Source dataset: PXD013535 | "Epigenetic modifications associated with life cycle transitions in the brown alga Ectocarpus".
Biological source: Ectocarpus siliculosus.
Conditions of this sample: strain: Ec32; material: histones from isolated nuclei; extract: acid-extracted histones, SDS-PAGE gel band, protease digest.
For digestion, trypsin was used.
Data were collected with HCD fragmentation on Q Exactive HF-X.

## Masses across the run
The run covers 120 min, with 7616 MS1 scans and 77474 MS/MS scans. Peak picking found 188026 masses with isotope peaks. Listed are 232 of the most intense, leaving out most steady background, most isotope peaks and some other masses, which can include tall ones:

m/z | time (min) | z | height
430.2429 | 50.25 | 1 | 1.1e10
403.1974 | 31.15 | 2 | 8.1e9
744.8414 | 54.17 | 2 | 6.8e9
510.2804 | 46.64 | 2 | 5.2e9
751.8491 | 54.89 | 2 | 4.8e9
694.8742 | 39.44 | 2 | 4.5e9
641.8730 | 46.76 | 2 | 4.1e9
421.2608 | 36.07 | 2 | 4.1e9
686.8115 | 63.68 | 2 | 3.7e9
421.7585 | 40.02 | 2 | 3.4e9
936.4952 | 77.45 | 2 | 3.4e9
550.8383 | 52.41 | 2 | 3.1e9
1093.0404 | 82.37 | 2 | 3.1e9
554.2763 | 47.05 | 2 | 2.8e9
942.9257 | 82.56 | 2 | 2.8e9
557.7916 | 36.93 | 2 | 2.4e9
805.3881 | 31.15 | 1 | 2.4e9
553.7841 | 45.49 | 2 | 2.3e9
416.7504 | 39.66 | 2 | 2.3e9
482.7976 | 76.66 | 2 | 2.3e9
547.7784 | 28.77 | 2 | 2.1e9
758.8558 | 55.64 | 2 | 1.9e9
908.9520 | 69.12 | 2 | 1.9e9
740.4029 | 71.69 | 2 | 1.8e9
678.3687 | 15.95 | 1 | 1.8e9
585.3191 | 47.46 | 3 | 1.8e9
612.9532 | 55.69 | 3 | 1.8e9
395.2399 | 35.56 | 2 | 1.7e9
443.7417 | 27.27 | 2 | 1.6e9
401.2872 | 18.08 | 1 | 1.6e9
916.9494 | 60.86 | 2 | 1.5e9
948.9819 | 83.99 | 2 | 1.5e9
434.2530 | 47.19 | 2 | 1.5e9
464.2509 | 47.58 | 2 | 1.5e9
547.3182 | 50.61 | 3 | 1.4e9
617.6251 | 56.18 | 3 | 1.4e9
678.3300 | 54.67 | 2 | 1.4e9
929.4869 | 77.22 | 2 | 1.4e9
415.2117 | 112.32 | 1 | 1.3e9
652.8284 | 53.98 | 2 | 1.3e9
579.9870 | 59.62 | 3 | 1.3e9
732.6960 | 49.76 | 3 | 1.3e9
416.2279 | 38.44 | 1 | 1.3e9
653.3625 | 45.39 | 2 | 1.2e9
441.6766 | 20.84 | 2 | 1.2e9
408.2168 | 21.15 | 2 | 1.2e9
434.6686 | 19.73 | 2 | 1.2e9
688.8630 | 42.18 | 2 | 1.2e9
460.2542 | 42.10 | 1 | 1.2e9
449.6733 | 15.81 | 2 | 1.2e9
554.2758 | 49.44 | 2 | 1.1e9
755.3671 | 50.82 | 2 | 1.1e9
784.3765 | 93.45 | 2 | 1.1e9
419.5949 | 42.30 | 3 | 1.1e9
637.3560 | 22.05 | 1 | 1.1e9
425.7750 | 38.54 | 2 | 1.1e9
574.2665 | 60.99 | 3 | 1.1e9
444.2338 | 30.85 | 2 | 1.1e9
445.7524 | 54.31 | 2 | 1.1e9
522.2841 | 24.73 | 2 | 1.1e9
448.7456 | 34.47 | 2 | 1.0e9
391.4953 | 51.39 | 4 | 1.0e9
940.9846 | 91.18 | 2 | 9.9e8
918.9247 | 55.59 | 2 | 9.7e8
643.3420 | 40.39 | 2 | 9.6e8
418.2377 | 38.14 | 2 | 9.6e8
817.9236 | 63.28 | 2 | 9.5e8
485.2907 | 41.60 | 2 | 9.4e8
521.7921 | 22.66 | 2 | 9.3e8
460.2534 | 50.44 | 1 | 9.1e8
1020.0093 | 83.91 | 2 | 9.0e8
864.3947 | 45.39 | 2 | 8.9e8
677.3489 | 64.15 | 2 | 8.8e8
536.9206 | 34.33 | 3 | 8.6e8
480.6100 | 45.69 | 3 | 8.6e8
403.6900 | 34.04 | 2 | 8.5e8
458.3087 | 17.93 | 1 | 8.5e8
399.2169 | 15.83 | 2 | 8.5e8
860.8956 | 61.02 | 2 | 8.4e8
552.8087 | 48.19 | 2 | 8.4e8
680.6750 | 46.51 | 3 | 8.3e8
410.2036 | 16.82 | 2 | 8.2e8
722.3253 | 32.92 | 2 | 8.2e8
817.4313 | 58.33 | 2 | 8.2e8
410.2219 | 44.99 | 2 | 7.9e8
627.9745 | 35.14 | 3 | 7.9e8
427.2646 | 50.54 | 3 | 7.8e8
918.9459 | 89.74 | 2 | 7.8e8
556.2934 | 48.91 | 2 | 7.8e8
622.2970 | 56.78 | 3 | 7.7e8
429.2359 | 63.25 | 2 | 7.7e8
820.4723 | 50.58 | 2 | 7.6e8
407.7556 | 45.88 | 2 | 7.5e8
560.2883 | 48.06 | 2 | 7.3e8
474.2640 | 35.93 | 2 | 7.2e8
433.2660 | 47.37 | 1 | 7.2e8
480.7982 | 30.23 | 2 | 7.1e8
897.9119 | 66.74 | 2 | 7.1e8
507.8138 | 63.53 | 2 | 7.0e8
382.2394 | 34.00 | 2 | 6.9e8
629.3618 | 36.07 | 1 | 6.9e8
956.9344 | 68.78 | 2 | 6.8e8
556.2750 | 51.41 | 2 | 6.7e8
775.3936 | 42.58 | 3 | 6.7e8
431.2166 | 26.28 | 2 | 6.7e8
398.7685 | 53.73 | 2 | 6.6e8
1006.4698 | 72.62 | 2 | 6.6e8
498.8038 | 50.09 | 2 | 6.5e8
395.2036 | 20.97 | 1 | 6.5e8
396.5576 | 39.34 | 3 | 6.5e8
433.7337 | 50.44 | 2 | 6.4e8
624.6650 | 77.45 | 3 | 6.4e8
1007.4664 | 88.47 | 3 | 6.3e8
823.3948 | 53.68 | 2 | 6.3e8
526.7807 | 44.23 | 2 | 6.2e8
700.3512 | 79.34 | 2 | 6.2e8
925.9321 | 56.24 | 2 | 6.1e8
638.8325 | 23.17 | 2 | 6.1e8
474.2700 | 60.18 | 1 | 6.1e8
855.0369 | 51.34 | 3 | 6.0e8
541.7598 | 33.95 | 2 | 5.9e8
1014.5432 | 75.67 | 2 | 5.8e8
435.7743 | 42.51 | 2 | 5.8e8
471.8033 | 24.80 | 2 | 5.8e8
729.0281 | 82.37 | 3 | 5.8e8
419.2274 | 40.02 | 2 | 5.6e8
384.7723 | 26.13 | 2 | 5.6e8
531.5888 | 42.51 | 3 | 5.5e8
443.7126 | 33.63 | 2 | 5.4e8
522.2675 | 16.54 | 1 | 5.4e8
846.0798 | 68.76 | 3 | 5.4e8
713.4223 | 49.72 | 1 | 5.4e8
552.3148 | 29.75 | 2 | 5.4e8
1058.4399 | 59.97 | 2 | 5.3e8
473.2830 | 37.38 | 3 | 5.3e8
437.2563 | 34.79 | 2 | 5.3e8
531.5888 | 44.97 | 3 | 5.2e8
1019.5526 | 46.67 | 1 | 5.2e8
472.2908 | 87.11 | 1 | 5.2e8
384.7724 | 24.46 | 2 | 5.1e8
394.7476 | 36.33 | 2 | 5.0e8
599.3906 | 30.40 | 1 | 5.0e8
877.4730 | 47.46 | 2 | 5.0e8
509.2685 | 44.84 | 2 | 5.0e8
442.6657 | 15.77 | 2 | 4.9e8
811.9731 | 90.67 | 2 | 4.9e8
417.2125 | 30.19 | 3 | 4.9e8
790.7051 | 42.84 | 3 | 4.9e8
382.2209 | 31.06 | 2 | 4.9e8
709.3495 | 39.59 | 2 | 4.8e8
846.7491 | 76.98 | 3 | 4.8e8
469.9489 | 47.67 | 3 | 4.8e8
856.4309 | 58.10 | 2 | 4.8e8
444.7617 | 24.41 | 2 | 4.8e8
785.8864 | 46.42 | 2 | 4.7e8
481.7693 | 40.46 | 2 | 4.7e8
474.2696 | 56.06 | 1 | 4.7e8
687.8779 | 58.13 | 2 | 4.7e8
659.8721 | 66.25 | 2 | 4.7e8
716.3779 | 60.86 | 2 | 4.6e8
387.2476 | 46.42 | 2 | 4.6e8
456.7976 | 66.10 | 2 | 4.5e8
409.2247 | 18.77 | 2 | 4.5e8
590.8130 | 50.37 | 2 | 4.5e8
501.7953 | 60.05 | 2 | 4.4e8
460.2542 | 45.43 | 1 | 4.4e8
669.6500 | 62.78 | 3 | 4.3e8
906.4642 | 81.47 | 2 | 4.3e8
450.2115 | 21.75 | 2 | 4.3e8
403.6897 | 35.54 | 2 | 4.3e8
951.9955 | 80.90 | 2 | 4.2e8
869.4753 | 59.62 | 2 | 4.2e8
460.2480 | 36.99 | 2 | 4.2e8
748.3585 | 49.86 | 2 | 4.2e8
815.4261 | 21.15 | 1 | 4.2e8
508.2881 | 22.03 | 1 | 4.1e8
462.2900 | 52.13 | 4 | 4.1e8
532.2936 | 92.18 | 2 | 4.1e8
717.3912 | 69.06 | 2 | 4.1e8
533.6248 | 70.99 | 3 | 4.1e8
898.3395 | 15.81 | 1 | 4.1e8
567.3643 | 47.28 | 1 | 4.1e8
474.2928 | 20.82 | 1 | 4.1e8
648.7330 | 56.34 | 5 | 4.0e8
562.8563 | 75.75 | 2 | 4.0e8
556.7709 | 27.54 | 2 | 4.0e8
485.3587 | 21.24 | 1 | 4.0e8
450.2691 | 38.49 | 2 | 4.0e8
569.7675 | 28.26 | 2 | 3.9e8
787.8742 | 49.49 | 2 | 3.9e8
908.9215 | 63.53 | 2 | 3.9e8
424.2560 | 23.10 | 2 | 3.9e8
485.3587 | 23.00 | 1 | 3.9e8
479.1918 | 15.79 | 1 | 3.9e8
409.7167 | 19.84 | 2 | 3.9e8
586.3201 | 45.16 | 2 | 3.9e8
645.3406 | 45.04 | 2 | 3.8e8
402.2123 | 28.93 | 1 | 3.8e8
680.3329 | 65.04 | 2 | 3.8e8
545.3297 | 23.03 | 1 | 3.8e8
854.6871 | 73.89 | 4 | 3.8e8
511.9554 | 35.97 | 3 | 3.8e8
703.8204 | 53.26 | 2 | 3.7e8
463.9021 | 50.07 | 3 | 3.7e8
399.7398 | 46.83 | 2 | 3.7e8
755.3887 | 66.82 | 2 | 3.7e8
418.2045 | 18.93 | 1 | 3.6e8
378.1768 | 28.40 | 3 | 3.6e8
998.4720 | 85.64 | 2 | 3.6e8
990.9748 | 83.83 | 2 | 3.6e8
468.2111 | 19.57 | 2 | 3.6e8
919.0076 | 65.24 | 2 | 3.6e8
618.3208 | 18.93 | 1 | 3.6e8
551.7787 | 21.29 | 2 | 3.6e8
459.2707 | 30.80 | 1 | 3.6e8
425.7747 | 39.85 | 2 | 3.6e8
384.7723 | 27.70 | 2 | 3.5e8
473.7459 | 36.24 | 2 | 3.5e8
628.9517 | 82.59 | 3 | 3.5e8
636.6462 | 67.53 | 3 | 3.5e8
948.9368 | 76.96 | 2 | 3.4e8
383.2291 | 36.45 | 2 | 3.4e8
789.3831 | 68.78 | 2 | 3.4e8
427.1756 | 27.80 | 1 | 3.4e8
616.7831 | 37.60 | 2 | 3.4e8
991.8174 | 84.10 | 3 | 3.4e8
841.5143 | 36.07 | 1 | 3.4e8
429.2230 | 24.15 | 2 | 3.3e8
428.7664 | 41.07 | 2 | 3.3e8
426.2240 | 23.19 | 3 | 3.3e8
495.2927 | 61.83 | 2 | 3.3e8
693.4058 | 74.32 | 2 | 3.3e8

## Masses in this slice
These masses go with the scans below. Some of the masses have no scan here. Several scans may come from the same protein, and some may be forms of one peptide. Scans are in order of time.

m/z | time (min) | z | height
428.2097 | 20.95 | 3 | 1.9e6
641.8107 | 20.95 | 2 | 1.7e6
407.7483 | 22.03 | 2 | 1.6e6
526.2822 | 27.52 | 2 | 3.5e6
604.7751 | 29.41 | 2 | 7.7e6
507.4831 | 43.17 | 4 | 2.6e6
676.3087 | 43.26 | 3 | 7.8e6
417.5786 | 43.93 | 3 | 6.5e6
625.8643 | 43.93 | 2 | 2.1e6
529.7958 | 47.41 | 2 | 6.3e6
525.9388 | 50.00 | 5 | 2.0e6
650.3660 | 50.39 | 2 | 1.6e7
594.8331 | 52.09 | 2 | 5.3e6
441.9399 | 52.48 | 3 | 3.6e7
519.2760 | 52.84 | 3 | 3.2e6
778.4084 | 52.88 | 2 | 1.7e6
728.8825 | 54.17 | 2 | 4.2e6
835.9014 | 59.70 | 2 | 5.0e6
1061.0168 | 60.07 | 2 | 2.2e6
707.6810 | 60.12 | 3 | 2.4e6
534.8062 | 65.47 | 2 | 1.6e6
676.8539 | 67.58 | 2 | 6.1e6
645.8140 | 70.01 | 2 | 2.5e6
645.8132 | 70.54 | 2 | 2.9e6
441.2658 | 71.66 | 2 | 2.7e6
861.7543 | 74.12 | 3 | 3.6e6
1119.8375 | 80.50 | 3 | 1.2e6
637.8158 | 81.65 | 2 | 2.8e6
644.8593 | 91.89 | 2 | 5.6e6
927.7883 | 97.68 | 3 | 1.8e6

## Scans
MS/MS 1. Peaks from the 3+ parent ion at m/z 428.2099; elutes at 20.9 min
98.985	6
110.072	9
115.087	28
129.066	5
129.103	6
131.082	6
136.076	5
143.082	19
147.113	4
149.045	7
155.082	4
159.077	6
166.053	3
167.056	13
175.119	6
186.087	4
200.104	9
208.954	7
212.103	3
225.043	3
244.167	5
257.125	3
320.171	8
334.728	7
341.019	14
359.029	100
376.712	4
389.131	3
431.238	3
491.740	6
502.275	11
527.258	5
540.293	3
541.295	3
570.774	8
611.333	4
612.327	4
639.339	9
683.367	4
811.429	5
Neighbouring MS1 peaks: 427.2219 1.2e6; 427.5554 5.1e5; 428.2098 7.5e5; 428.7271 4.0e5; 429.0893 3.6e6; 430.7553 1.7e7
Peptide: AASADDLHAQQR
Probability correct: 99%
Not ruled out: n/a
From: Uncharacterized protein (Esi_0107_0067, D7FHE0)
Identified fragments: 175.119 [y1] | 431.238 [y3] | 502.275 [y4] | 639.339 [y5] | 320.171 [y5 2+] | 376.712 [y6 2+] | 491.740 [y8 2+] | 527.258 [y9 2+] | 570.774 [y10 2+] | 143.082 [b2] | 212.103 [b3-H2O] | 115.087 [a2] | 389.131 [int SADD] | 110.072 [imm. H]

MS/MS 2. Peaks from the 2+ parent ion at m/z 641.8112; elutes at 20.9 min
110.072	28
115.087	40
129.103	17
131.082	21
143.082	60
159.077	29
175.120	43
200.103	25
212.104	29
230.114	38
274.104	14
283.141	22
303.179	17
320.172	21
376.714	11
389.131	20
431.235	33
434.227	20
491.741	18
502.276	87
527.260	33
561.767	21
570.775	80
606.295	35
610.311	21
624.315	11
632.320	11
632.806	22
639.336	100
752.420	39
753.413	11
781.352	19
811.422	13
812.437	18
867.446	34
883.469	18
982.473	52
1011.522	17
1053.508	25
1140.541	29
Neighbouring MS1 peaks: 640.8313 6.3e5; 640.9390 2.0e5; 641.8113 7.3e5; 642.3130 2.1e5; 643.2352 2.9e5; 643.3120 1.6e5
The same neutral mass as scan 1, at another charge and at about the same time. The peaks in common include scan 1's y1, y3, y4, y5, y6 2+, y8 2+, y9 2+ and y10 2+.
Peptide: AASADDLHAQQR
Probability correct: 99%
Not ruled out: n/a
From: Uncharacterized protein (Esi_0107_0067, D7FHE0)
Identified fragments: 175.120 [y1] | 303.179 [y2] | 431.235 [y3] | 502.276 [y4] | 639.336 [y5] | 752.420 [y6] | 376.714 [y6 2+] | 867.446 [y7] | 434.227 [y7 2+] | 982.473 [y8] | 491.741 [y8 2+] | 1053.508 [y9] | 527.260 [y9 2+] | 1140.541 [y10] | 570.775 [y10 2+] | 606.295 [y11 2+] | 143.082 [b2] | 230.114 [b3] | 781.352 [b8] | 561.767 [y10-H2O 2+] | 212.104 [b3-H2O] | 283.141 [b4-H2O] | 115.087 [a2] | 632.806 [prec-H2O 2+] | 131.082 [int AS-CO] | 159.077 [int AS] | 200.103 [int AQ] | 274.104 [int SAD] | 389.131 [int SADD] | 110.072 [imm. H]

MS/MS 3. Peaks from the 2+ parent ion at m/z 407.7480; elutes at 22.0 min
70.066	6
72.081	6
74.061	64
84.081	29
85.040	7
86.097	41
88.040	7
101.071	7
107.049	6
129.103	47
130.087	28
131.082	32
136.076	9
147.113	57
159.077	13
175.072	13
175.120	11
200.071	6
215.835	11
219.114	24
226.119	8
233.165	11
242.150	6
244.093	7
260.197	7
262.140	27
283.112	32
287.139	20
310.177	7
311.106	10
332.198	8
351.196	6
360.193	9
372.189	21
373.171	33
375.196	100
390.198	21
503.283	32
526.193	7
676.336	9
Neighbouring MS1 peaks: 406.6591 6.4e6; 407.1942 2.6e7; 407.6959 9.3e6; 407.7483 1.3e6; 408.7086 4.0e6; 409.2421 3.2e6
Peptide: no reliable match

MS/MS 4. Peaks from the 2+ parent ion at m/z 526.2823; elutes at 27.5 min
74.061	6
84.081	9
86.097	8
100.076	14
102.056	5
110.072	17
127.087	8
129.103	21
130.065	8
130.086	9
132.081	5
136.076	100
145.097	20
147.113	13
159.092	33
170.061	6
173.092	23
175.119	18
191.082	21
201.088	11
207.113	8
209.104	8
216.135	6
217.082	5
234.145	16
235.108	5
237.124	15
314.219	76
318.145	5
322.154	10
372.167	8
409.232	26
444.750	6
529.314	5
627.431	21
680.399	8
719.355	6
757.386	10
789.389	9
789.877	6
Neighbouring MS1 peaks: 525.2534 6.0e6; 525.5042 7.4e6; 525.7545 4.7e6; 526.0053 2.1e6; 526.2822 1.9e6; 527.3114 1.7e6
Peptide: YAHAYLVSK
Probability correct: 99%
Not ruled out: n/a
From: Serine protease-like protein (Esi_0071_0026, D7G618)
Identified fragments: 147.113 [y1] | 234.145 [y2] | 680.399 [y6] | 409.232 [y7 2+] | 444.750 [y8 2+] | 235.108 [b2] | 372.167 [b3] | 719.355 [b6] | 129.103 [y1-H2O] | 130.086 [y1-NH3] | 216.135 [y2-H2O] | 207.113 [a2] | 84.081 [imm. K-NH3] | 86.097 [imm. L/I] | 110.072 [imm. H] | 136.076 [imm. Y]

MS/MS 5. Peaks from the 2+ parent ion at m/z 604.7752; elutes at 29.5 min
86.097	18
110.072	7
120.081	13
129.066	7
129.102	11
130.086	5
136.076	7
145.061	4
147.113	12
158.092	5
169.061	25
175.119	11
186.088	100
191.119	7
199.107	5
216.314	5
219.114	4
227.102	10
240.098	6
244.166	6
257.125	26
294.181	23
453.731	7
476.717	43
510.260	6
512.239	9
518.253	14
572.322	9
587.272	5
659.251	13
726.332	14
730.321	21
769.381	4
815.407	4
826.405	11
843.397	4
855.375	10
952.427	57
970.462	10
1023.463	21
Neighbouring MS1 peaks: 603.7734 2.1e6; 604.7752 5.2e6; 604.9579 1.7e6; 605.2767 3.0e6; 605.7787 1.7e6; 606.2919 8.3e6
Peptide: GQAPESETDFK
Probability correct: 99%
Not ruled out: n/a
From: Serine protease-like protein (Esi_0071_0026, D7G618)
Identified fragments: 147.113 [y1] | 294.181 [y2] | 510.260 [y4] | 726.332 [y6] | 855.375 [y7] | 952.427 [y8] | 476.717 [y8 2+] | 1023.463 [y9] | 512.239 [y9 2+] | 186.088 [b2] | 257.125 [b3] | 129.102 [y1-H2O] | 130.086 [y1-NH3] | 169.061 [b2-NH3] | 240.098 [b3-NH3] | 158.092 [a2] | 199.107 [int PE-CO] | 227.102 [int PE] | 659.251 [int PESETD] | 120.081 [imm. F]

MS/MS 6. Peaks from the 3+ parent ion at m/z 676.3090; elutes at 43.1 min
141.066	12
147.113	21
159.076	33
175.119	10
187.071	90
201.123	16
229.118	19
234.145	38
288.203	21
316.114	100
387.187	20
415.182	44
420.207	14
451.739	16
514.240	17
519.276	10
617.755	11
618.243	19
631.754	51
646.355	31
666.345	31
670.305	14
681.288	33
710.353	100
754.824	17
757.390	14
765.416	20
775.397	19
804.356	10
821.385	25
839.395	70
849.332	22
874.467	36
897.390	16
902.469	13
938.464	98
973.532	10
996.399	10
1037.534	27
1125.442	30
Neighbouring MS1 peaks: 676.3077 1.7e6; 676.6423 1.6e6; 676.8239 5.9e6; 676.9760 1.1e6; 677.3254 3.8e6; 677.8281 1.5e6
Peptide: SRGSDDSSGFEHVFVGESK
Probability correct: 99%
Not ruled out: n/a
From: Serine protease-like protein (Esi_0071_0026, D7G618)
Identified fragments: 147.113 [y1] | 234.145 [y2] | 420.207 [y4] | 519.276 [y5] | 666.345 [y6] | 765.416 [y7] | 902.469 [y8] | 451.739 [y8 2+] | 618.243 [b6] | 849.332 [b9] | 996.399 [b10] | 1125.442 [b11] | 631.754 [b12 2+] | 681.288 [b13 2+] | 754.824 [b14 2+] | 804.356 [b15 2+] | 897.390 [b17 2+] | 670.305 [prec-H2O 3+]
Likely also present: GEEVVEPVM(ox)GYK, charge 2, m/z 676.82; its peaks: 187.071 [b2] | 316.114 [b3] | 415.182 [b4] | 710.353 [y6] | 839.395 [y7] | 938.464 [y8] | 1037.534 [y9]

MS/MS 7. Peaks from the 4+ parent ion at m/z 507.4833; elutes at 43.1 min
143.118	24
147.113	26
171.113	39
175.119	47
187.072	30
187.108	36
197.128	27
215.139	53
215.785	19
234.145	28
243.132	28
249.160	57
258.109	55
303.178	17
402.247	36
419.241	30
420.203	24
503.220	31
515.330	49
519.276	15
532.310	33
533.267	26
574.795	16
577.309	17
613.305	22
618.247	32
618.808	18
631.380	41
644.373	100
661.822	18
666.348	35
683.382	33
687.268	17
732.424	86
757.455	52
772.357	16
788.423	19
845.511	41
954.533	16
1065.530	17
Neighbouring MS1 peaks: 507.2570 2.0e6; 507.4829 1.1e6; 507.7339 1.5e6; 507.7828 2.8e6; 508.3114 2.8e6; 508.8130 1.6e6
The same neutral mass as scan 6, at another charge and at about the same time. Recurring here: scan 6's b6, y1, y2, y5 and y6.
Peptide: SRGSDDSSGFEHVFVGESK
Probability correct: 90%
Not ruled out: n/a
From: Serine protease-like protein (Esi_0071_0026, D7G618)
Identified fragments: 147.113 [y1] | 234.145 [y2] | 519.276 [y5] | 666.348 [y6] | 661.822 [y12 2+] | 503.220 [b5] | 618.247 [b6] | 687.268 [b7-H2O]
Likely also present: AGELEIVQR, charge 2, m/z 507.78; its peaks: 175.119 [y1] | 258.109 [b3] | 303.178 [y2] | 402.247 [y3] | 515.330 [y4] | 644.373 [y5] | 757.455 [y6]

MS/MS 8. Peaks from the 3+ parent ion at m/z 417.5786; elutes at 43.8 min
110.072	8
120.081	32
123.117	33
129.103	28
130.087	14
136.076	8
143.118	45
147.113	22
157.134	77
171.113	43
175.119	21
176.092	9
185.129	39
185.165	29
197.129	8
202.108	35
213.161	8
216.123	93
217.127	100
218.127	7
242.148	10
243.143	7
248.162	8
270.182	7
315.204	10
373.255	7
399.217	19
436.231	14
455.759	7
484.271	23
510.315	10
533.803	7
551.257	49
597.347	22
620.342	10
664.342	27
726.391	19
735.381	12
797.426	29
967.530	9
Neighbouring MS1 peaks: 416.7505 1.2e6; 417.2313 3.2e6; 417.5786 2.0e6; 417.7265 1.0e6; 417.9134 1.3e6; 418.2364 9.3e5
Peptide: ALVGLAESHVVR
Probability correct: 99%
Not ruled out: n/a
From: Uncharacterized protein (Esi_0107_0067, D7FHE0)
Identified fragments: 175.119 [y1] | 373.255 [y3] | 510.315 [y4] | 597.347 [y5] | 726.391 [y6] | 797.426 [y7] | 399.217 [y7 2+] | 455.759 [y8 2+] | 967.530 [y9] | 484.271 [y9 2+] | 533.803 [y10 2+] | 185.129 [b2] | 157.134 [a2] | 242.148 [int GLA] | 270.182 [int LVG] | 110.072 [imm. H]

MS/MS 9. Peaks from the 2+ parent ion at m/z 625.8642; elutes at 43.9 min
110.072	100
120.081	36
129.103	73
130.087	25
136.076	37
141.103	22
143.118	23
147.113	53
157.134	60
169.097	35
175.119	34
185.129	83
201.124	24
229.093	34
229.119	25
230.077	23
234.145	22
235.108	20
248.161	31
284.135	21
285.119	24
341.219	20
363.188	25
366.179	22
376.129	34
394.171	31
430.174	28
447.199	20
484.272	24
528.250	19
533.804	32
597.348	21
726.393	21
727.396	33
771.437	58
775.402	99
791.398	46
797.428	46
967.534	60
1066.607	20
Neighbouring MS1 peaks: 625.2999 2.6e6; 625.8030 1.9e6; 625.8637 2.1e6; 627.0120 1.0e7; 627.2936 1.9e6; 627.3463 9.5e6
The same neutral mass as scan 8, in a different charge state and at about the same time. Recurring here: that scan's b2, y1, y5, y6, y7, y9, y9 2+ and y10 2+.
Peptide: ALVGLAESHVVR
Probability correct: 99%
Not ruled out: n/a
From: Uncharacterized protein (Esi_0107_0067, D7FHE0)
Identified fragments: 175.119 [y1] | 597.348 [y5] | 726.393 [y6] | 797.428 [y7] | 967.534 [y9] | 484.272 [y9 2+] | 1066.607 [y10] | 533.804 [y10 2+] | 185.129 [b2] | 341.219 [b4] | 157.134 [a2] | 110.072 [imm. H]
Likely also present: GGNM(ox)VPAMIDTK, charge 2, m/z 625.30; its peaks: 147.113 [y1] | 229.093 [b3] | 248.161 [y2] | 363.188 [y3] | 376.129 [b4] | 775.402 [y7]

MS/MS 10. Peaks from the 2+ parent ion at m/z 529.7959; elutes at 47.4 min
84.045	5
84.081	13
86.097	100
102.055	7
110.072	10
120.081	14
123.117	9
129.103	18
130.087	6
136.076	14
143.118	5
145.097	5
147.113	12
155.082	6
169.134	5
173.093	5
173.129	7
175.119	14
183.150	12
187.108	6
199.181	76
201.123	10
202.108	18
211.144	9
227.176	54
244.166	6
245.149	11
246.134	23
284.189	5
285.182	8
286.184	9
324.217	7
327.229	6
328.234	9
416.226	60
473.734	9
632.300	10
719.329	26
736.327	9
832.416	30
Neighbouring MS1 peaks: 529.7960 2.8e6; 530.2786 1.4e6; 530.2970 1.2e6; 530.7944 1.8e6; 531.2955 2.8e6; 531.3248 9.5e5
Peptide: LLLSTDPSGR
Probability correct: 99%
Not ruled out: n/a
From: Uncharacterized protein (Esi_0107_0067, D7FHE0)
Identified fragments: 175.119 [y1] | 416.226 [y4] | 632.300 [y6] | 719.329 [y7] | 832.416 [y8] | 227.176 [b2] | 199.181 [a2] | 173.129 [int LS-CO] | 201.123 [int LS] | 86.097 [imm. L/I]

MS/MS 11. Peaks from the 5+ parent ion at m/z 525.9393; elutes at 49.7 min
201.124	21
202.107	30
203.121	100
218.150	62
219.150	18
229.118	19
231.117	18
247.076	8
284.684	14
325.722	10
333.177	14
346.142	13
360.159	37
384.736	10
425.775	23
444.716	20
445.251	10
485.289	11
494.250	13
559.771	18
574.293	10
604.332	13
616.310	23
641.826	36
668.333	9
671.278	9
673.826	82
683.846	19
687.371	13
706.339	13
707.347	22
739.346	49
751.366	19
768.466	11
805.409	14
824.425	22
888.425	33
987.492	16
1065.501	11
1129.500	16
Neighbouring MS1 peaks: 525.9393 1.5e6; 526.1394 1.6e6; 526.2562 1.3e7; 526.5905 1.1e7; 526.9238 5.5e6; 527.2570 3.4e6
Peptide: no reliable match
Several fragments fit a peptide of similar m/z: VMDLMVHM(ox)ATVDAK, charge 3, m/z 526.26; its peaks: 218.150 [y2] | 231.117 [b2] | 333.177 [y3] | 346.142 [b3] | 604.332 [y6] | 751.366 [y7] | 888.425 [y8] | 987.492 [y9]

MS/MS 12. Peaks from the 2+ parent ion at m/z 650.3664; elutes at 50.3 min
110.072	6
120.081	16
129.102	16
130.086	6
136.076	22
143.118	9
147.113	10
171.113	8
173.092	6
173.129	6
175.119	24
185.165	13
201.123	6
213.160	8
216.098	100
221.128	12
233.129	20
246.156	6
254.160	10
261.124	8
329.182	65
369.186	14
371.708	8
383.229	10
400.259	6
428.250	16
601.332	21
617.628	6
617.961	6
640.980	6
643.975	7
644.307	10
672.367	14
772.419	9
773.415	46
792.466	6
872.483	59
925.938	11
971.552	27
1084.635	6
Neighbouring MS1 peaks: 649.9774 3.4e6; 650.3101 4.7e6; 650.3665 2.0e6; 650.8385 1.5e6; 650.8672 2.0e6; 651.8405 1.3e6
Peptide: TNLVVTAPVTER
Probability correct: 99%
Not ruled out: n/a
From: Uncharacterized protein (Esi_0107_0067, D7FHE0)
Identified fragments: 175.119 [y1] | 601.332 [y5] | 672.367 [y6] | 773.415 [y7] | 872.483 [y8] | 971.552 [y9] | 1084.635 [y10] | 216.098 [b2] | 329.182 [b3] | 428.250 [b4] | 173.092 [int TA] | 173.129 [int VT-CO] | 185.165 [int LV-CO] | 201.123 [int VT] | 213.160 [int LV]

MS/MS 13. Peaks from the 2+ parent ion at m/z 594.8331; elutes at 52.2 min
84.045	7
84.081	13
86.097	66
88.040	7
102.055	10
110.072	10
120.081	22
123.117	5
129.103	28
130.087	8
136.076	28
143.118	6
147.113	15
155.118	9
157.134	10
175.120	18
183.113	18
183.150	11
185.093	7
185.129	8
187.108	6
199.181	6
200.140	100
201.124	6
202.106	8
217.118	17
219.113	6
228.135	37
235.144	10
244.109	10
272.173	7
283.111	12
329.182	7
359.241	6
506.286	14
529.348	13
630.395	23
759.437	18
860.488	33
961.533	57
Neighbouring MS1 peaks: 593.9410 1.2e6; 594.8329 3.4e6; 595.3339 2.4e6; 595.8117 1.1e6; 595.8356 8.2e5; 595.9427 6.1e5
Peptide: NLTTETGLALR
Probability correct: 99%
Not ruled out: n/a
From: Serine protease-like protein (Esi_0071_0026, D7G618)
Identified fragments: 175.120 [y1] | 359.241 [y3] | 529.348 [y5] | 630.395 [y6] | 759.437 [y7] | 860.488 [y8] | 961.533 [y9] | 228.135 [b2] | 329.182 [b3] | 200.140 [a2] | 157.134 [int LA-CO] | 185.129 [int LA] | 84.045 [imm. E-H2O] | 86.097 [imm. L/I] | 102.055 [imm. E]

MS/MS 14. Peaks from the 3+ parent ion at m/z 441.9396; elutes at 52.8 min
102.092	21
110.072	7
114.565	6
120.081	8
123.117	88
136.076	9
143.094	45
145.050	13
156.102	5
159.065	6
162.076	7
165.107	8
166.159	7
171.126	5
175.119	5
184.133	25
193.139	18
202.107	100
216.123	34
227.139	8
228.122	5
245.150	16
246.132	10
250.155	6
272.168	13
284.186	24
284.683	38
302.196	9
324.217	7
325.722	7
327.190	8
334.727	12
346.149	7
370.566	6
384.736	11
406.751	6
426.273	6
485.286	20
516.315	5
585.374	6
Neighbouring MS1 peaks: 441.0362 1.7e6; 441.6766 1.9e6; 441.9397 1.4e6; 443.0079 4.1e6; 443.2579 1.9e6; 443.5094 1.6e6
Peptide: no peptide assigned

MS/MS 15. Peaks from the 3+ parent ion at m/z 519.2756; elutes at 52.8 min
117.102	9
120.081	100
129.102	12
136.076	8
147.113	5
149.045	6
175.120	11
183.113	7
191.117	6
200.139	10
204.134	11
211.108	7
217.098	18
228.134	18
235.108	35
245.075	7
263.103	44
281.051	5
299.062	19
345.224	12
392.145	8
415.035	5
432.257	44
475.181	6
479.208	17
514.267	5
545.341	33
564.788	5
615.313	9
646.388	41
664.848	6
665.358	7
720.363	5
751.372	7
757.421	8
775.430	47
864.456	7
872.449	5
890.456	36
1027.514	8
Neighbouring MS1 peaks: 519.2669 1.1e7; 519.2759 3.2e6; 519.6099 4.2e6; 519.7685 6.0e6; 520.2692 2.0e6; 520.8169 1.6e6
Peptide: VQVTTYIFREDGK
Probability correct: 99%
Not ruled out: n/a
From: Serine protease-like protein (Esi_0071_0026, D7G618)
Identified fragments: 147.113 [y1] | 204.134 [y2] | 751.372 [y6] | 864.456 [y7] | 1027.514 [y8] | 514.267 [y8 2+] | 564.788 [y9 2+] | 615.313 [y10 2+] | 664.848 [y11 2+] | 228.134 [b2] | 129.102 [y1-H2O] | 720.363 [y12-NH3 2+] | 211.108 [b2-NH3] | 200.139 [a2] | 120.081 [imm. F] | 136.076 [imm. Y]
Likely also present: FDETLSGLR, charge 2, m/z 519.27; its peaks: 175.120 [y1] | 263.103 [b2] | 345.224 [y3] | 392.145 [b3] | 432.257 [y4] | 545.341 [y5] | 646.388 [y6] | 775.430 [y7] | 890.456 [y8]

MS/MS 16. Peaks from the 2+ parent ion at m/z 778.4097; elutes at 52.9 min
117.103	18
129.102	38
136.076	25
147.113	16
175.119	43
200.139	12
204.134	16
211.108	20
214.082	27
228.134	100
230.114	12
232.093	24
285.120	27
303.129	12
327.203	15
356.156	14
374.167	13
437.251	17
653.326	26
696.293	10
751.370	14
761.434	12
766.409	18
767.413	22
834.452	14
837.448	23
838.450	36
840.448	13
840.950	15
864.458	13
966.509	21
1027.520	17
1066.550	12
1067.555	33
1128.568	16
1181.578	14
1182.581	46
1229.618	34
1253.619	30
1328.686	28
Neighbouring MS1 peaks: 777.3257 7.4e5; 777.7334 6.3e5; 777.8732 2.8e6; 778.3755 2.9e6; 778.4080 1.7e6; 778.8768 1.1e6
The same neutral mass as scan 15, at another charge and at about the same time. The peaks in common include scan 15's b2, y1, y2, y6, y7 and y8.
Peptide: VQVTTYIFREDGK
Probability correct: 99%
Not ruled out: n/a
From: Serine protease-like protein (Esi_0071_0026, D7G618)
Identified fragments: 147.113 [y1] | 204.134 [y2] | 751.370 [y6] | 864.458 [y7] | 1027.520 [y8] | 1128.568 [y9] | 1229.618 [y10] | 1328.686 [y11] | 228.134 [b2] | 327.203 [b3] | 129.102 [y1-H2O] | 211.108 [b2-NH3] | 200.139 [a2] | 136.076 [imm. Y]
Likely also present: SGSAADTQAITDYVR, charge 2, m/z 777.87; its peaks: 175.119 [y1] | 232.093 [b3] | 303.129 [b4] | 374.167 [b5] | 437.251 [y3] | 653.326 [y5] | 766.409 [y6] | 837.448 [y7] | 1066.550 [y9] | 1181.578 [y10]

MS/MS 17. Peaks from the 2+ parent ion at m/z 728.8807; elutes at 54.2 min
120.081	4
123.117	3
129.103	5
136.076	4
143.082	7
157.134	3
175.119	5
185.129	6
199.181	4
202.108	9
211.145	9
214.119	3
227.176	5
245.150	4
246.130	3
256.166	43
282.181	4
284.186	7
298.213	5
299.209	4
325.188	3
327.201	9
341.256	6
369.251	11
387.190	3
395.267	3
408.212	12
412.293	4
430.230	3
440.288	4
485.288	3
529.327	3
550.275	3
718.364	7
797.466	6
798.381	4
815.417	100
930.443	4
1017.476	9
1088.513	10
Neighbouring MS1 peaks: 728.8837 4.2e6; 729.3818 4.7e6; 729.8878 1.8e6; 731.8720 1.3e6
Peptide: AALLASDPPAGGGGFR
Probability correct: 99%
Not ruled out: n/a
From: Uncharacterized protein (Esi_0107_0067, D7FHE0)
Identified fragments: 175.119 [y1] | 550.275 [y6] | 718.364 [y8] | 815.417 [y9] | 408.212 [y9 2+] | 930.443 [y10] | 1017.476 [y11] | 1088.513 [y12] | 143.082 [b2] | 256.166 [b3] | 369.251 [b4] | 440.288 [b5] | 341.256 [a4] | 412.293 [a5] | 157.134 [int AL-CO] | 185.129 [int AL] | 199.181 [int LL-CO] | 227.176 [int LL] | 298.213 [int ALL] | 387.190 [int LASD] | 120.081 [imm. F]

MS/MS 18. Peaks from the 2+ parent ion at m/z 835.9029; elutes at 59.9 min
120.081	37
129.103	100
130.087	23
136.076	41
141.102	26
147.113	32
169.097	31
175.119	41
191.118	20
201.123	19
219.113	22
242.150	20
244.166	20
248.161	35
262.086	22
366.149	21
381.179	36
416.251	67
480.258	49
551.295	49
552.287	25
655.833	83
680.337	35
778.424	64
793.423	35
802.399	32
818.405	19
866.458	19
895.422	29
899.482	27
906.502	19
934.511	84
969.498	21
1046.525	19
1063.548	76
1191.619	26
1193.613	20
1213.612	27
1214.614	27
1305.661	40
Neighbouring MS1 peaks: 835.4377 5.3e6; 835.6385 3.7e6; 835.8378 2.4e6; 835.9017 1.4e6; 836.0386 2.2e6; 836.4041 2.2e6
Peptide: AFM(ox)NQEGVNLAGTFR
Probability correct: 99%
Not ruled out: n/a
From: Uncharacterized protein (Esi_0107_0067, D7FHE0)
Identified fragments: 175.119 [y1] | 480.258 [y4] | 551.295 [y5] | 778.424 [y7] | 934.511 [y9] | 1063.548 [y10] | 1191.619 [y11] | 1305.661 [y12] | 219.113 [b2] | 366.149 [b3] | 1046.525 [y10-NH3] | 191.118 [a2] | 242.150 [int LAG] | 120.081 [imm. F]
Likely also present: LSVHDGAILTGELQYKPSLRDETAVPAPPADKGEAEPATK, charge 5, m/z 835.24; its peaks: 147.113 [y1] | 201.123 [b2] | 248.161 [y2] | 416.251 [y4] | 680.337 [b7] | 793.423 [b8] | 802.399 [y8] | 906.502 [b9] | 1193.613 [b12] | 1213.612 [y12]

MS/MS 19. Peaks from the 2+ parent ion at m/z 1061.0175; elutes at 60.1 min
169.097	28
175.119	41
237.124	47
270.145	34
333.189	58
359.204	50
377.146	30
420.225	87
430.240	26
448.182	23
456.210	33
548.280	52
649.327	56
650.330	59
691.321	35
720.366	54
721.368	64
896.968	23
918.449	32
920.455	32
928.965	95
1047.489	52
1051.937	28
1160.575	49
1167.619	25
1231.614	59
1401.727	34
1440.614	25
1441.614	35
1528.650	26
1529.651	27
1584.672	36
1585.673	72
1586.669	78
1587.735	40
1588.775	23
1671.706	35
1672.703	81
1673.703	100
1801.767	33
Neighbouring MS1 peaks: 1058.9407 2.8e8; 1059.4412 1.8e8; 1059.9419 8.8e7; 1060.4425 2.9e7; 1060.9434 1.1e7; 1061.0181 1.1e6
Peptide: TYPATGEGLALEQVNM(ox)APSR
Probability correct: 99%
Not ruled out: n/a
From: Uncharacterized protein (Esi_0107_0067, D7FHE0)
Identified fragments: 175.119 [y1] | 359.204 [y3] | 430.240 [y4] | 691.321 [y6] | 918.449 [y8] | 1047.489 [y9] | 1160.575 [y10] | 1231.614 [y11] | 1401.727 [y13] | 928.965 [y18 2+] | 1167.619 [y11-CH4SO] | 896.968 [y18-CH4SO 2+] | 920.455 [y18-NH3 2+] | 237.124 [a2] | 270.145 [int PAT] | 456.210 [int PATGE]

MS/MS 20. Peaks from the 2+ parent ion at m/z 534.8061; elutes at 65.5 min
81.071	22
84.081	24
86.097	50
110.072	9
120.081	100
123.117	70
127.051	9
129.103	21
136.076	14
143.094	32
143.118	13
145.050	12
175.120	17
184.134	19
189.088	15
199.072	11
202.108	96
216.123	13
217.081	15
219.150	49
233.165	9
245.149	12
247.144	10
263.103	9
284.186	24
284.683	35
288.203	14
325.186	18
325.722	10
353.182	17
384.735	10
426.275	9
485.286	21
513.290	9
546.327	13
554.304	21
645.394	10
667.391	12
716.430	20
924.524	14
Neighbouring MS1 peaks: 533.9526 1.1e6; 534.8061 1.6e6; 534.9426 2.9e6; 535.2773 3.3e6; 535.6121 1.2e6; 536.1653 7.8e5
Peptide: (pyro)-QAAVAVANLTK
Probability correct: 90%
Not ruled out: n/a
From: Uncharacterized protein (Esi_0107_0067, D7FHE0)
Identified fragments: 546.327 [y5] | 645.394 [y6] | 716.430 [y7] | 353.182 [b4] | 129.103 [y1-H2O] | 325.186 [a4] | 84.081 [imm. K-NH3] | 86.097 [imm. L/I]

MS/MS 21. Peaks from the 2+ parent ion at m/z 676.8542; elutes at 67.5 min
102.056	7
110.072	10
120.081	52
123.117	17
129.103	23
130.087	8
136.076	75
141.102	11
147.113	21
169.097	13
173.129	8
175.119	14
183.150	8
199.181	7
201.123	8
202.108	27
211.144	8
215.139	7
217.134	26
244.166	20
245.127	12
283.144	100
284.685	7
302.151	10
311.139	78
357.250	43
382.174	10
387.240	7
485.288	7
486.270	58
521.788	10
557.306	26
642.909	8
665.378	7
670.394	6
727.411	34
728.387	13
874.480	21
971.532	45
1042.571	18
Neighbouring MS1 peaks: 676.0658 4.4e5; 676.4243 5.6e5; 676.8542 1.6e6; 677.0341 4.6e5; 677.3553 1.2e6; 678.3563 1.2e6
Peptide: YFAPFGIAGNAPK
Probability correct: 99%
Not ruled out: n/a
From: Uncharacterized protein (Esi_0107_0067, D7FHE0)
Identified fragments: 147.113 [y1] | 244.166 [y2] | 486.270 [y5] | 557.306 [y6] | 670.394 [y7] | 727.411 [y8] | 874.480 [y9] | 971.532 [y10] | 1042.571 [y11] | 521.788 [y11 2+] | 311.139 [b2] | 382.174 [b3] | 129.103 [y1-H2O] | 130.087 [y1-NH3] | 283.144 [a2] | 141.102 [int AP-CO] | 169.097 [int AP] | 217.134 [int PF-CO] | 245.127 [int PF] | 302.151 [int PFG] | 120.081 [imm. F] | 136.076 [imm. Y]

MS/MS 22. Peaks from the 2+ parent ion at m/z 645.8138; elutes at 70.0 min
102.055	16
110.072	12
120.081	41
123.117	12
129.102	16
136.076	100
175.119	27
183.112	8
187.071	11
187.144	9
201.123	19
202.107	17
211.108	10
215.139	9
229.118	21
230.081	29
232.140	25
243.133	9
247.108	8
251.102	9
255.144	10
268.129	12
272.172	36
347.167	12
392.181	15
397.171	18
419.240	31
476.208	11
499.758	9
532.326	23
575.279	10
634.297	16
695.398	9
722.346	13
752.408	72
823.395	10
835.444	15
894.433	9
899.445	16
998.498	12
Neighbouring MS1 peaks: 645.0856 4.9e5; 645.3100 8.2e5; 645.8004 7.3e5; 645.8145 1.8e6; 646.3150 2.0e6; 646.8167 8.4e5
Peptide: LDYM(ox)GYIFPR
Probability correct: 99%
Not ruled out: n/a
From: Serine protease-like protein (Esi_0071_0026, D7G618)
Identified fragments: 175.119 [y1] | 272.172 [y2] | 419.240 [y3] | 532.326 [y4] | 752.408 [y6] | 899.445 [y7] | 229.118 [b2] | 392.181 [b3] | 255.144 [y2-NH3] | 835.444 [y7-CH4SO] | 211.108 [b2-H2O] | 201.123 [a2] | 120.081 [imm. F] | 136.076 [imm. Y]

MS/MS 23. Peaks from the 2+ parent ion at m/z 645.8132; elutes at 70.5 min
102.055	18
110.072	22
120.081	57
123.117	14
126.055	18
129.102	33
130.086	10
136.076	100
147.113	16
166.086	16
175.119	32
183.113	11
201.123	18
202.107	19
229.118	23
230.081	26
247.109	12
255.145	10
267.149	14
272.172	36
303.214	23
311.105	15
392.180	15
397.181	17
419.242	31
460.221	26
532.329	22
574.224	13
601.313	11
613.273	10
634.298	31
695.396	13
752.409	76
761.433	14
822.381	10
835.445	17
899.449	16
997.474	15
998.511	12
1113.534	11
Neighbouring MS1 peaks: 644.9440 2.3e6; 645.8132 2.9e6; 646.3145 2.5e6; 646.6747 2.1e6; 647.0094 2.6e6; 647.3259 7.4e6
The same precursor as scan 22. Recurring here: scan 22's b2, b3, y1, y2, y3, y4, y6 and y7.
Peptide: LDYM(ox)GYIFPR
Probability correct: 99%
Not ruled out: n/a
From: Serine protease-like protein (Esi_0071_0026, D7G618)
Identified fragments: 175.119 [y1] | 272.172 [y2] | 419.242 [y3] | 532.329 [y4] | 695.396 [y5] | 752.409 [y6] | 899.449 [y7] | 229.118 [b2] | 392.180 [b3] | 255.145 [y2-NH3] | 835.445 [y7-CH4SO] | 998.511 [y8-CH4SO] | 1113.534 [y9-CH4SO] | 201.123 [a2] | 311.105 [int YM(ox)] | 120.081 [imm. F] | 136.076 [imm. Y]

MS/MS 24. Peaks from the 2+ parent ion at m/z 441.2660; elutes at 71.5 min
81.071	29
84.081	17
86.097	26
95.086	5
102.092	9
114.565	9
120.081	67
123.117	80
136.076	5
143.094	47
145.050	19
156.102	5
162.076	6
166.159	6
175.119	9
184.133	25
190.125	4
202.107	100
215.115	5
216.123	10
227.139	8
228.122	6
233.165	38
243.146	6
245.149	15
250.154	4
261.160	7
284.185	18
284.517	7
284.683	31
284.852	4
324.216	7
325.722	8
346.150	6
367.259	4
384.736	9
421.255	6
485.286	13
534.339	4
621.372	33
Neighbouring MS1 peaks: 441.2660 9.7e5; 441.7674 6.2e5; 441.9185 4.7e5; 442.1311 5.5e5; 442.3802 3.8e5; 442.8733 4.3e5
Peptide: FLSLFVR
Probability correct: 95%
Not ruled out: n/a
From: Uncharacterized protein (Esi_0107_0067, D7FHE0)
Identified fragments: 175.119 [y1] | 421.255 [y3] | 534.339 [y4] | 621.372 [y5] | 261.160 [b2] | 243.146 [b2-H2O] | 233.165 [a2] | 86.097 [imm. L/I] | 120.081 [imm. F]

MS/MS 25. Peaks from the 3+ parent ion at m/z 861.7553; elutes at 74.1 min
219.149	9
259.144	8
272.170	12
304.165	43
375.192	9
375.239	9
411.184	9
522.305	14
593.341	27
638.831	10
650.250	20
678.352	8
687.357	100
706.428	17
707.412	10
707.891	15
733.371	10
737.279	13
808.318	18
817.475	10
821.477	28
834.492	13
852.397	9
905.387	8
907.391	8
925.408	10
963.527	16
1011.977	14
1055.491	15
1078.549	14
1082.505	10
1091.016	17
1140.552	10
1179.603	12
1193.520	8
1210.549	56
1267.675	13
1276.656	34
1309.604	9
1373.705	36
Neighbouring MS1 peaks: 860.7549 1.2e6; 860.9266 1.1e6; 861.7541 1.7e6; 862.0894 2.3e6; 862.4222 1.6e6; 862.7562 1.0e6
Peptide: VGFVASPEHDGNPPTDEQLASFLR
Probability correct: 99%
Not ruled out: n/a
From: Serine protease-like protein (Esi_0071_0026, D7G618)
Identified fragments: 522.305 [y4] | 593.341 [y5] | 706.428 [y6] | 834.492 [y7] | 963.527 [y8] | 1078.549 [y9] | 1179.603 [y10] | 1276.656 [y11] | 638.831 [y11 2+] | 1373.705 [y12] | 687.357 [y12 2+] | 1011.977 [y18 2+] | 1055.491 [y19 2+] | 1091.016 [y20 2+] | 1140.552 [y21 2+] | 304.165 [b3] | 1210.549 [b12] | 678.352 [y12-H2O 2+] | 1082.505 [y20-NH3 2+] | 1193.520 [b12-NH3] | 650.250 [int PEHDGN]

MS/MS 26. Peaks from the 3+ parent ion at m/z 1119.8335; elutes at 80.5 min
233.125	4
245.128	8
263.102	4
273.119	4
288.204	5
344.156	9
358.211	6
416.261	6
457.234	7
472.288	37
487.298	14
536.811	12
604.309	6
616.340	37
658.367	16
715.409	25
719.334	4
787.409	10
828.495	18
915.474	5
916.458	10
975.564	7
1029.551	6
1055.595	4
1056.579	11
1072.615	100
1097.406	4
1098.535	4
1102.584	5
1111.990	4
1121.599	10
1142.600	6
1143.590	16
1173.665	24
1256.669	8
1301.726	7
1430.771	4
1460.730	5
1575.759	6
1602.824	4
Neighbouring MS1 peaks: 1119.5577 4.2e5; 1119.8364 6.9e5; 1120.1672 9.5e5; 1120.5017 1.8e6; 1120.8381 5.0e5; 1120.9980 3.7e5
Peptide: ASGQLFDNSSM(ox)GNNNSDGDEQTPFLVEAQLR
Probability correct: 99%
Not ruled out: n/a
From: Uncharacterized protein (Esi_0107_0067, D7FHE0)
Identified fragments: 288.204 [y2] | 416.261 [y3] | 487.298 [y4] | 616.340 [y5] | 715.409 [y6] | 358.211 [y6 2+] | 828.495 [y7] | 975.564 [y8] | 1072.615 [y9] | 536.811 [y9 2+] | 1173.665 [y10] | 1301.726 [y11] | 1430.771 [y12] | 1602.824 [y14] | 344.156 [b4] | 457.234 [b5] | 604.309 [b6] | 719.334 [b7] | 1055.595 [y9-NH3] | 245.128 [int PF] | 263.102 [int FD] | 273.119 [int SGQ]

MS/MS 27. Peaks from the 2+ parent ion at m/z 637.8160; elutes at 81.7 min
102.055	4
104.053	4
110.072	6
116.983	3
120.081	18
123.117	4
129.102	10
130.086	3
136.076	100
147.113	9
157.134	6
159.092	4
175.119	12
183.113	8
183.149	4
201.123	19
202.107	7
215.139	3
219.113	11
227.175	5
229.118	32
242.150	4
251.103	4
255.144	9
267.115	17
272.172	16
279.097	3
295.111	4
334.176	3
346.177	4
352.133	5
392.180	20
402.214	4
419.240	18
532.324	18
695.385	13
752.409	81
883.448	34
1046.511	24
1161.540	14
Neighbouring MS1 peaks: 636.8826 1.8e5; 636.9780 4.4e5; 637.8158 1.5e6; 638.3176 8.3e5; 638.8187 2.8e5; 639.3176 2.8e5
Relative to scan 23, the neutral mass is about 15.99 Da lighter. Shared peaks include scan 23's b2, b3, y1, y2, y3, y4, y5 and y6. Moved by the same mass: that scan's y7 to 883.448.
Peptide: LDYMGYIFPR
Probability correct: 99%
Not ruled out: n/a
From: Serine protease-like protein (Esi_0071_0026, D7G618)
Identified fragments: 175.119 [y1] | 272.172 [y2] | 419.240 [y3] | 532.324 [y4] | 695.385 [y5] | 752.409 [y6] | 883.448 [y7] | 1046.511 [y8] | 1161.540 [y9] | 229.118 [b2] | 392.180 [b3] | 255.144 [y2-NH3] | 402.214 [y3-NH3] | 201.123 [a2] | 251.103 [int DY-CO] | 267.115 [int YM-CO] | 279.097 [int DY] | 295.111 [int YM] | 334.176 [int GYI] | 352.133 [int YMG] | 104.053 [imm. M] | 120.081 [imm. F] | 136.076 [imm. Y]

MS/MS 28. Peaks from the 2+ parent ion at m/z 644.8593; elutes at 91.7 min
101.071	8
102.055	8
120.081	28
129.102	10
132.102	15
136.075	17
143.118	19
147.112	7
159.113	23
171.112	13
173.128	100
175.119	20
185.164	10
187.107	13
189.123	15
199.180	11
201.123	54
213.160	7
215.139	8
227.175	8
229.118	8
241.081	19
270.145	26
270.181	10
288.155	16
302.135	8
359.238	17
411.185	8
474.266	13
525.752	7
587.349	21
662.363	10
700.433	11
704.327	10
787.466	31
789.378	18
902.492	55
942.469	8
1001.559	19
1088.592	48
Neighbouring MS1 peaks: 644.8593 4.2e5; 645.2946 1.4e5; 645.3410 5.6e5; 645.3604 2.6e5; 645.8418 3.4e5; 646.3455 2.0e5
Peptide: SLSVDSLLDALR
Probability correct: 99%
Not ruled out: n/a
From: Uncharacterized protein (Esi_0107_0067, D7FHE0)
Identified fragments: 175.119 [y1] | 359.238 [y3] | 474.266 [y4] | 587.349 [y5] | 700.433 [y6] | 787.466 [y7] | 902.492 [y8] | 1001.559 [y9] | 1088.592 [y10] | 201.123 [b2] | 288.155 [b3] | 270.145 [b3-H2O] | 173.128 [a2] | 159.113 [int SV-CO] | 187.107 [int SV] | 199.180 [int LL-CO] | 227.175 [int LL] | 229.118 [int LD] | 302.135 [int SVD]

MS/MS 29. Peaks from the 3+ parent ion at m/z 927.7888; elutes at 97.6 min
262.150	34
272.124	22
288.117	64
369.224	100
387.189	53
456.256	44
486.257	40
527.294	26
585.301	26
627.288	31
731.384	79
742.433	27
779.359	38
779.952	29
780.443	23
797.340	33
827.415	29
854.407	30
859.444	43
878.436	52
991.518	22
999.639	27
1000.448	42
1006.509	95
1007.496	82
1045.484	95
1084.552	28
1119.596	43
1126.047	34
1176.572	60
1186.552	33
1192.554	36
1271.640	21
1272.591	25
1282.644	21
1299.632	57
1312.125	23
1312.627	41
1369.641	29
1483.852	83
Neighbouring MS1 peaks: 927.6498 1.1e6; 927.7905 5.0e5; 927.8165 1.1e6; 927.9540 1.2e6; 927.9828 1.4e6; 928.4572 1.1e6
Peptide: GVAPPGNFNPFASDQYIFQGFASPPR
Probability correct: 90%
Not ruled out: n/a
From: Uncharacterized protein (Esi_0107_0067, D7FHE0)
Identified fragments: 369.224 [y3] | 456.256 [y4] | 527.294 [y5] | 731.384 [y7] | 859.444 [y8] | 1006.509 [y9] | 1119.596 [y10] | 1282.644 [y11] | 854.407 [b9] | 627.288 [int PPGNFN]

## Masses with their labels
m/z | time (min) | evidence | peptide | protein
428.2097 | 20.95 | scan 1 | AASADDLHAQQR | Uncharacterized protein (D7FHE0)
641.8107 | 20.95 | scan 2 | AASADDLHAQQR | Uncharacterized protein (D7FHE0)
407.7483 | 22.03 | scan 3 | no label | -
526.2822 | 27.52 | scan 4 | YAHAYLVSK | Serine protease-like protein (D7G618)
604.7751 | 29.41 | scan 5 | GQAPESETDFK | Serine protease-like protein (D7G618)
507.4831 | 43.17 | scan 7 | SRGSDDSSGFEHVFVGESK | Serine protease-like protein (D7G618)
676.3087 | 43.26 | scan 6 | SRGSDDSSGFEHVFVGESK | Serine protease-like protein (D7G618)
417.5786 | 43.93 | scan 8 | ALVGLAESHVVR | Uncharacterized protein (D7FHE0)
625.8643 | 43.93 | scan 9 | ALVGLAESHVVR | Uncharacterized protein (D7FHE0)
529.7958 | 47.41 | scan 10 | LLLSTDPSGR | Uncharacterized protein (D7FHE0)
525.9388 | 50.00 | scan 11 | no label | -
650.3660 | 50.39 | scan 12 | TNLVVTAPVTER | Uncharacterized protein (D7FHE0)
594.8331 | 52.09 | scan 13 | NLTTETGLALR | Serine protease-like protein (D7G618)
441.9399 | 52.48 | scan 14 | no label | -
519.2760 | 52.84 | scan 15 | VQVTTYIFREDGK | Serine protease-like protein (D7G618)
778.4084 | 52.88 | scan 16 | VQVTTYIFREDGK | Serine protease-like protein (D7G618)
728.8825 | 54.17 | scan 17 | AALLASDPPAGGGGFR | Uncharacterized protein (D7FHE0)
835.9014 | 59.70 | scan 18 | AFM(ox)NQEGVNLAGTFR | Uncharacterized protein (D7FHE0)
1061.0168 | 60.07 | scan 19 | TYPATGEGLALEQVNM(ox)APSR | Uncharacterized protein (D7FHE0)
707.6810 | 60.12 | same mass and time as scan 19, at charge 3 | TYPATGEGLALEQVNM(ox)APSR | Uncharacterized protein (D7FHE0)
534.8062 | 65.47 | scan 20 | (pyro)-QAAVAVANLTK | Uncharacterized protein (D7FHE0)
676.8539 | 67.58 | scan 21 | YFAPFGIAGNAPK | Uncharacterized protein (D7FHE0)
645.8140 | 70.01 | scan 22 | LDYM(ox)GYIFPR | Serine protease-like protein (D7G618)
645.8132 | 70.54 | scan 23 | LDYM(ox)GYIFPR | Serine protease-like protein (D7G618)
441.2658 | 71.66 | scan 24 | FLSLFVR | Uncharacterized protein (D7FHE0)
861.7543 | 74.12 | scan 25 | VGFVASPEHDGNPPTDEQLASFLR | Serine protease-like protein (D7G618)
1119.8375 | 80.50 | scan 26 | ASGQLFDNSSM(ox)GNNNSDGDEQTPFLVEAQLR | Uncharacterized protein (D7FHE0)
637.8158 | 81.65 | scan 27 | LDYMGYIFPR | Serine protease-like protein (D7G618)
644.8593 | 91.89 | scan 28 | SLSVDSLLDALR | Uncharacterized protein (D7FHE0)
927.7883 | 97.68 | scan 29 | GVAPPGNFNPFASDQYIFQGFASPPR | Uncharacterized protein (D7FHE0)

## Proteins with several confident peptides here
- Scans 1, 2, 8, 9, 10, 12, 17, 18, 19, 20, 21, 24, 26, 28 and 29: 13 peptides of Uncharacterized protein (Esi_0107_0067, D7FHE0). These scans cover residues 83-121, 151-174, 204-210, 218-248, 265-279, 284-303, 416-426, 432-447, 450-461, 496-507 and 514-523 of its 545 residues.
- Scans 4, 5, 6, 7, 13, 15, 16, 22, 23, 25 and 27: 7 peptides of Serine protease-like protein (Esi_0071_0026, D7G618). These scans cover residues 12-46, 212-231, 245-263, 285-294 and 358-370 of its 381 residues.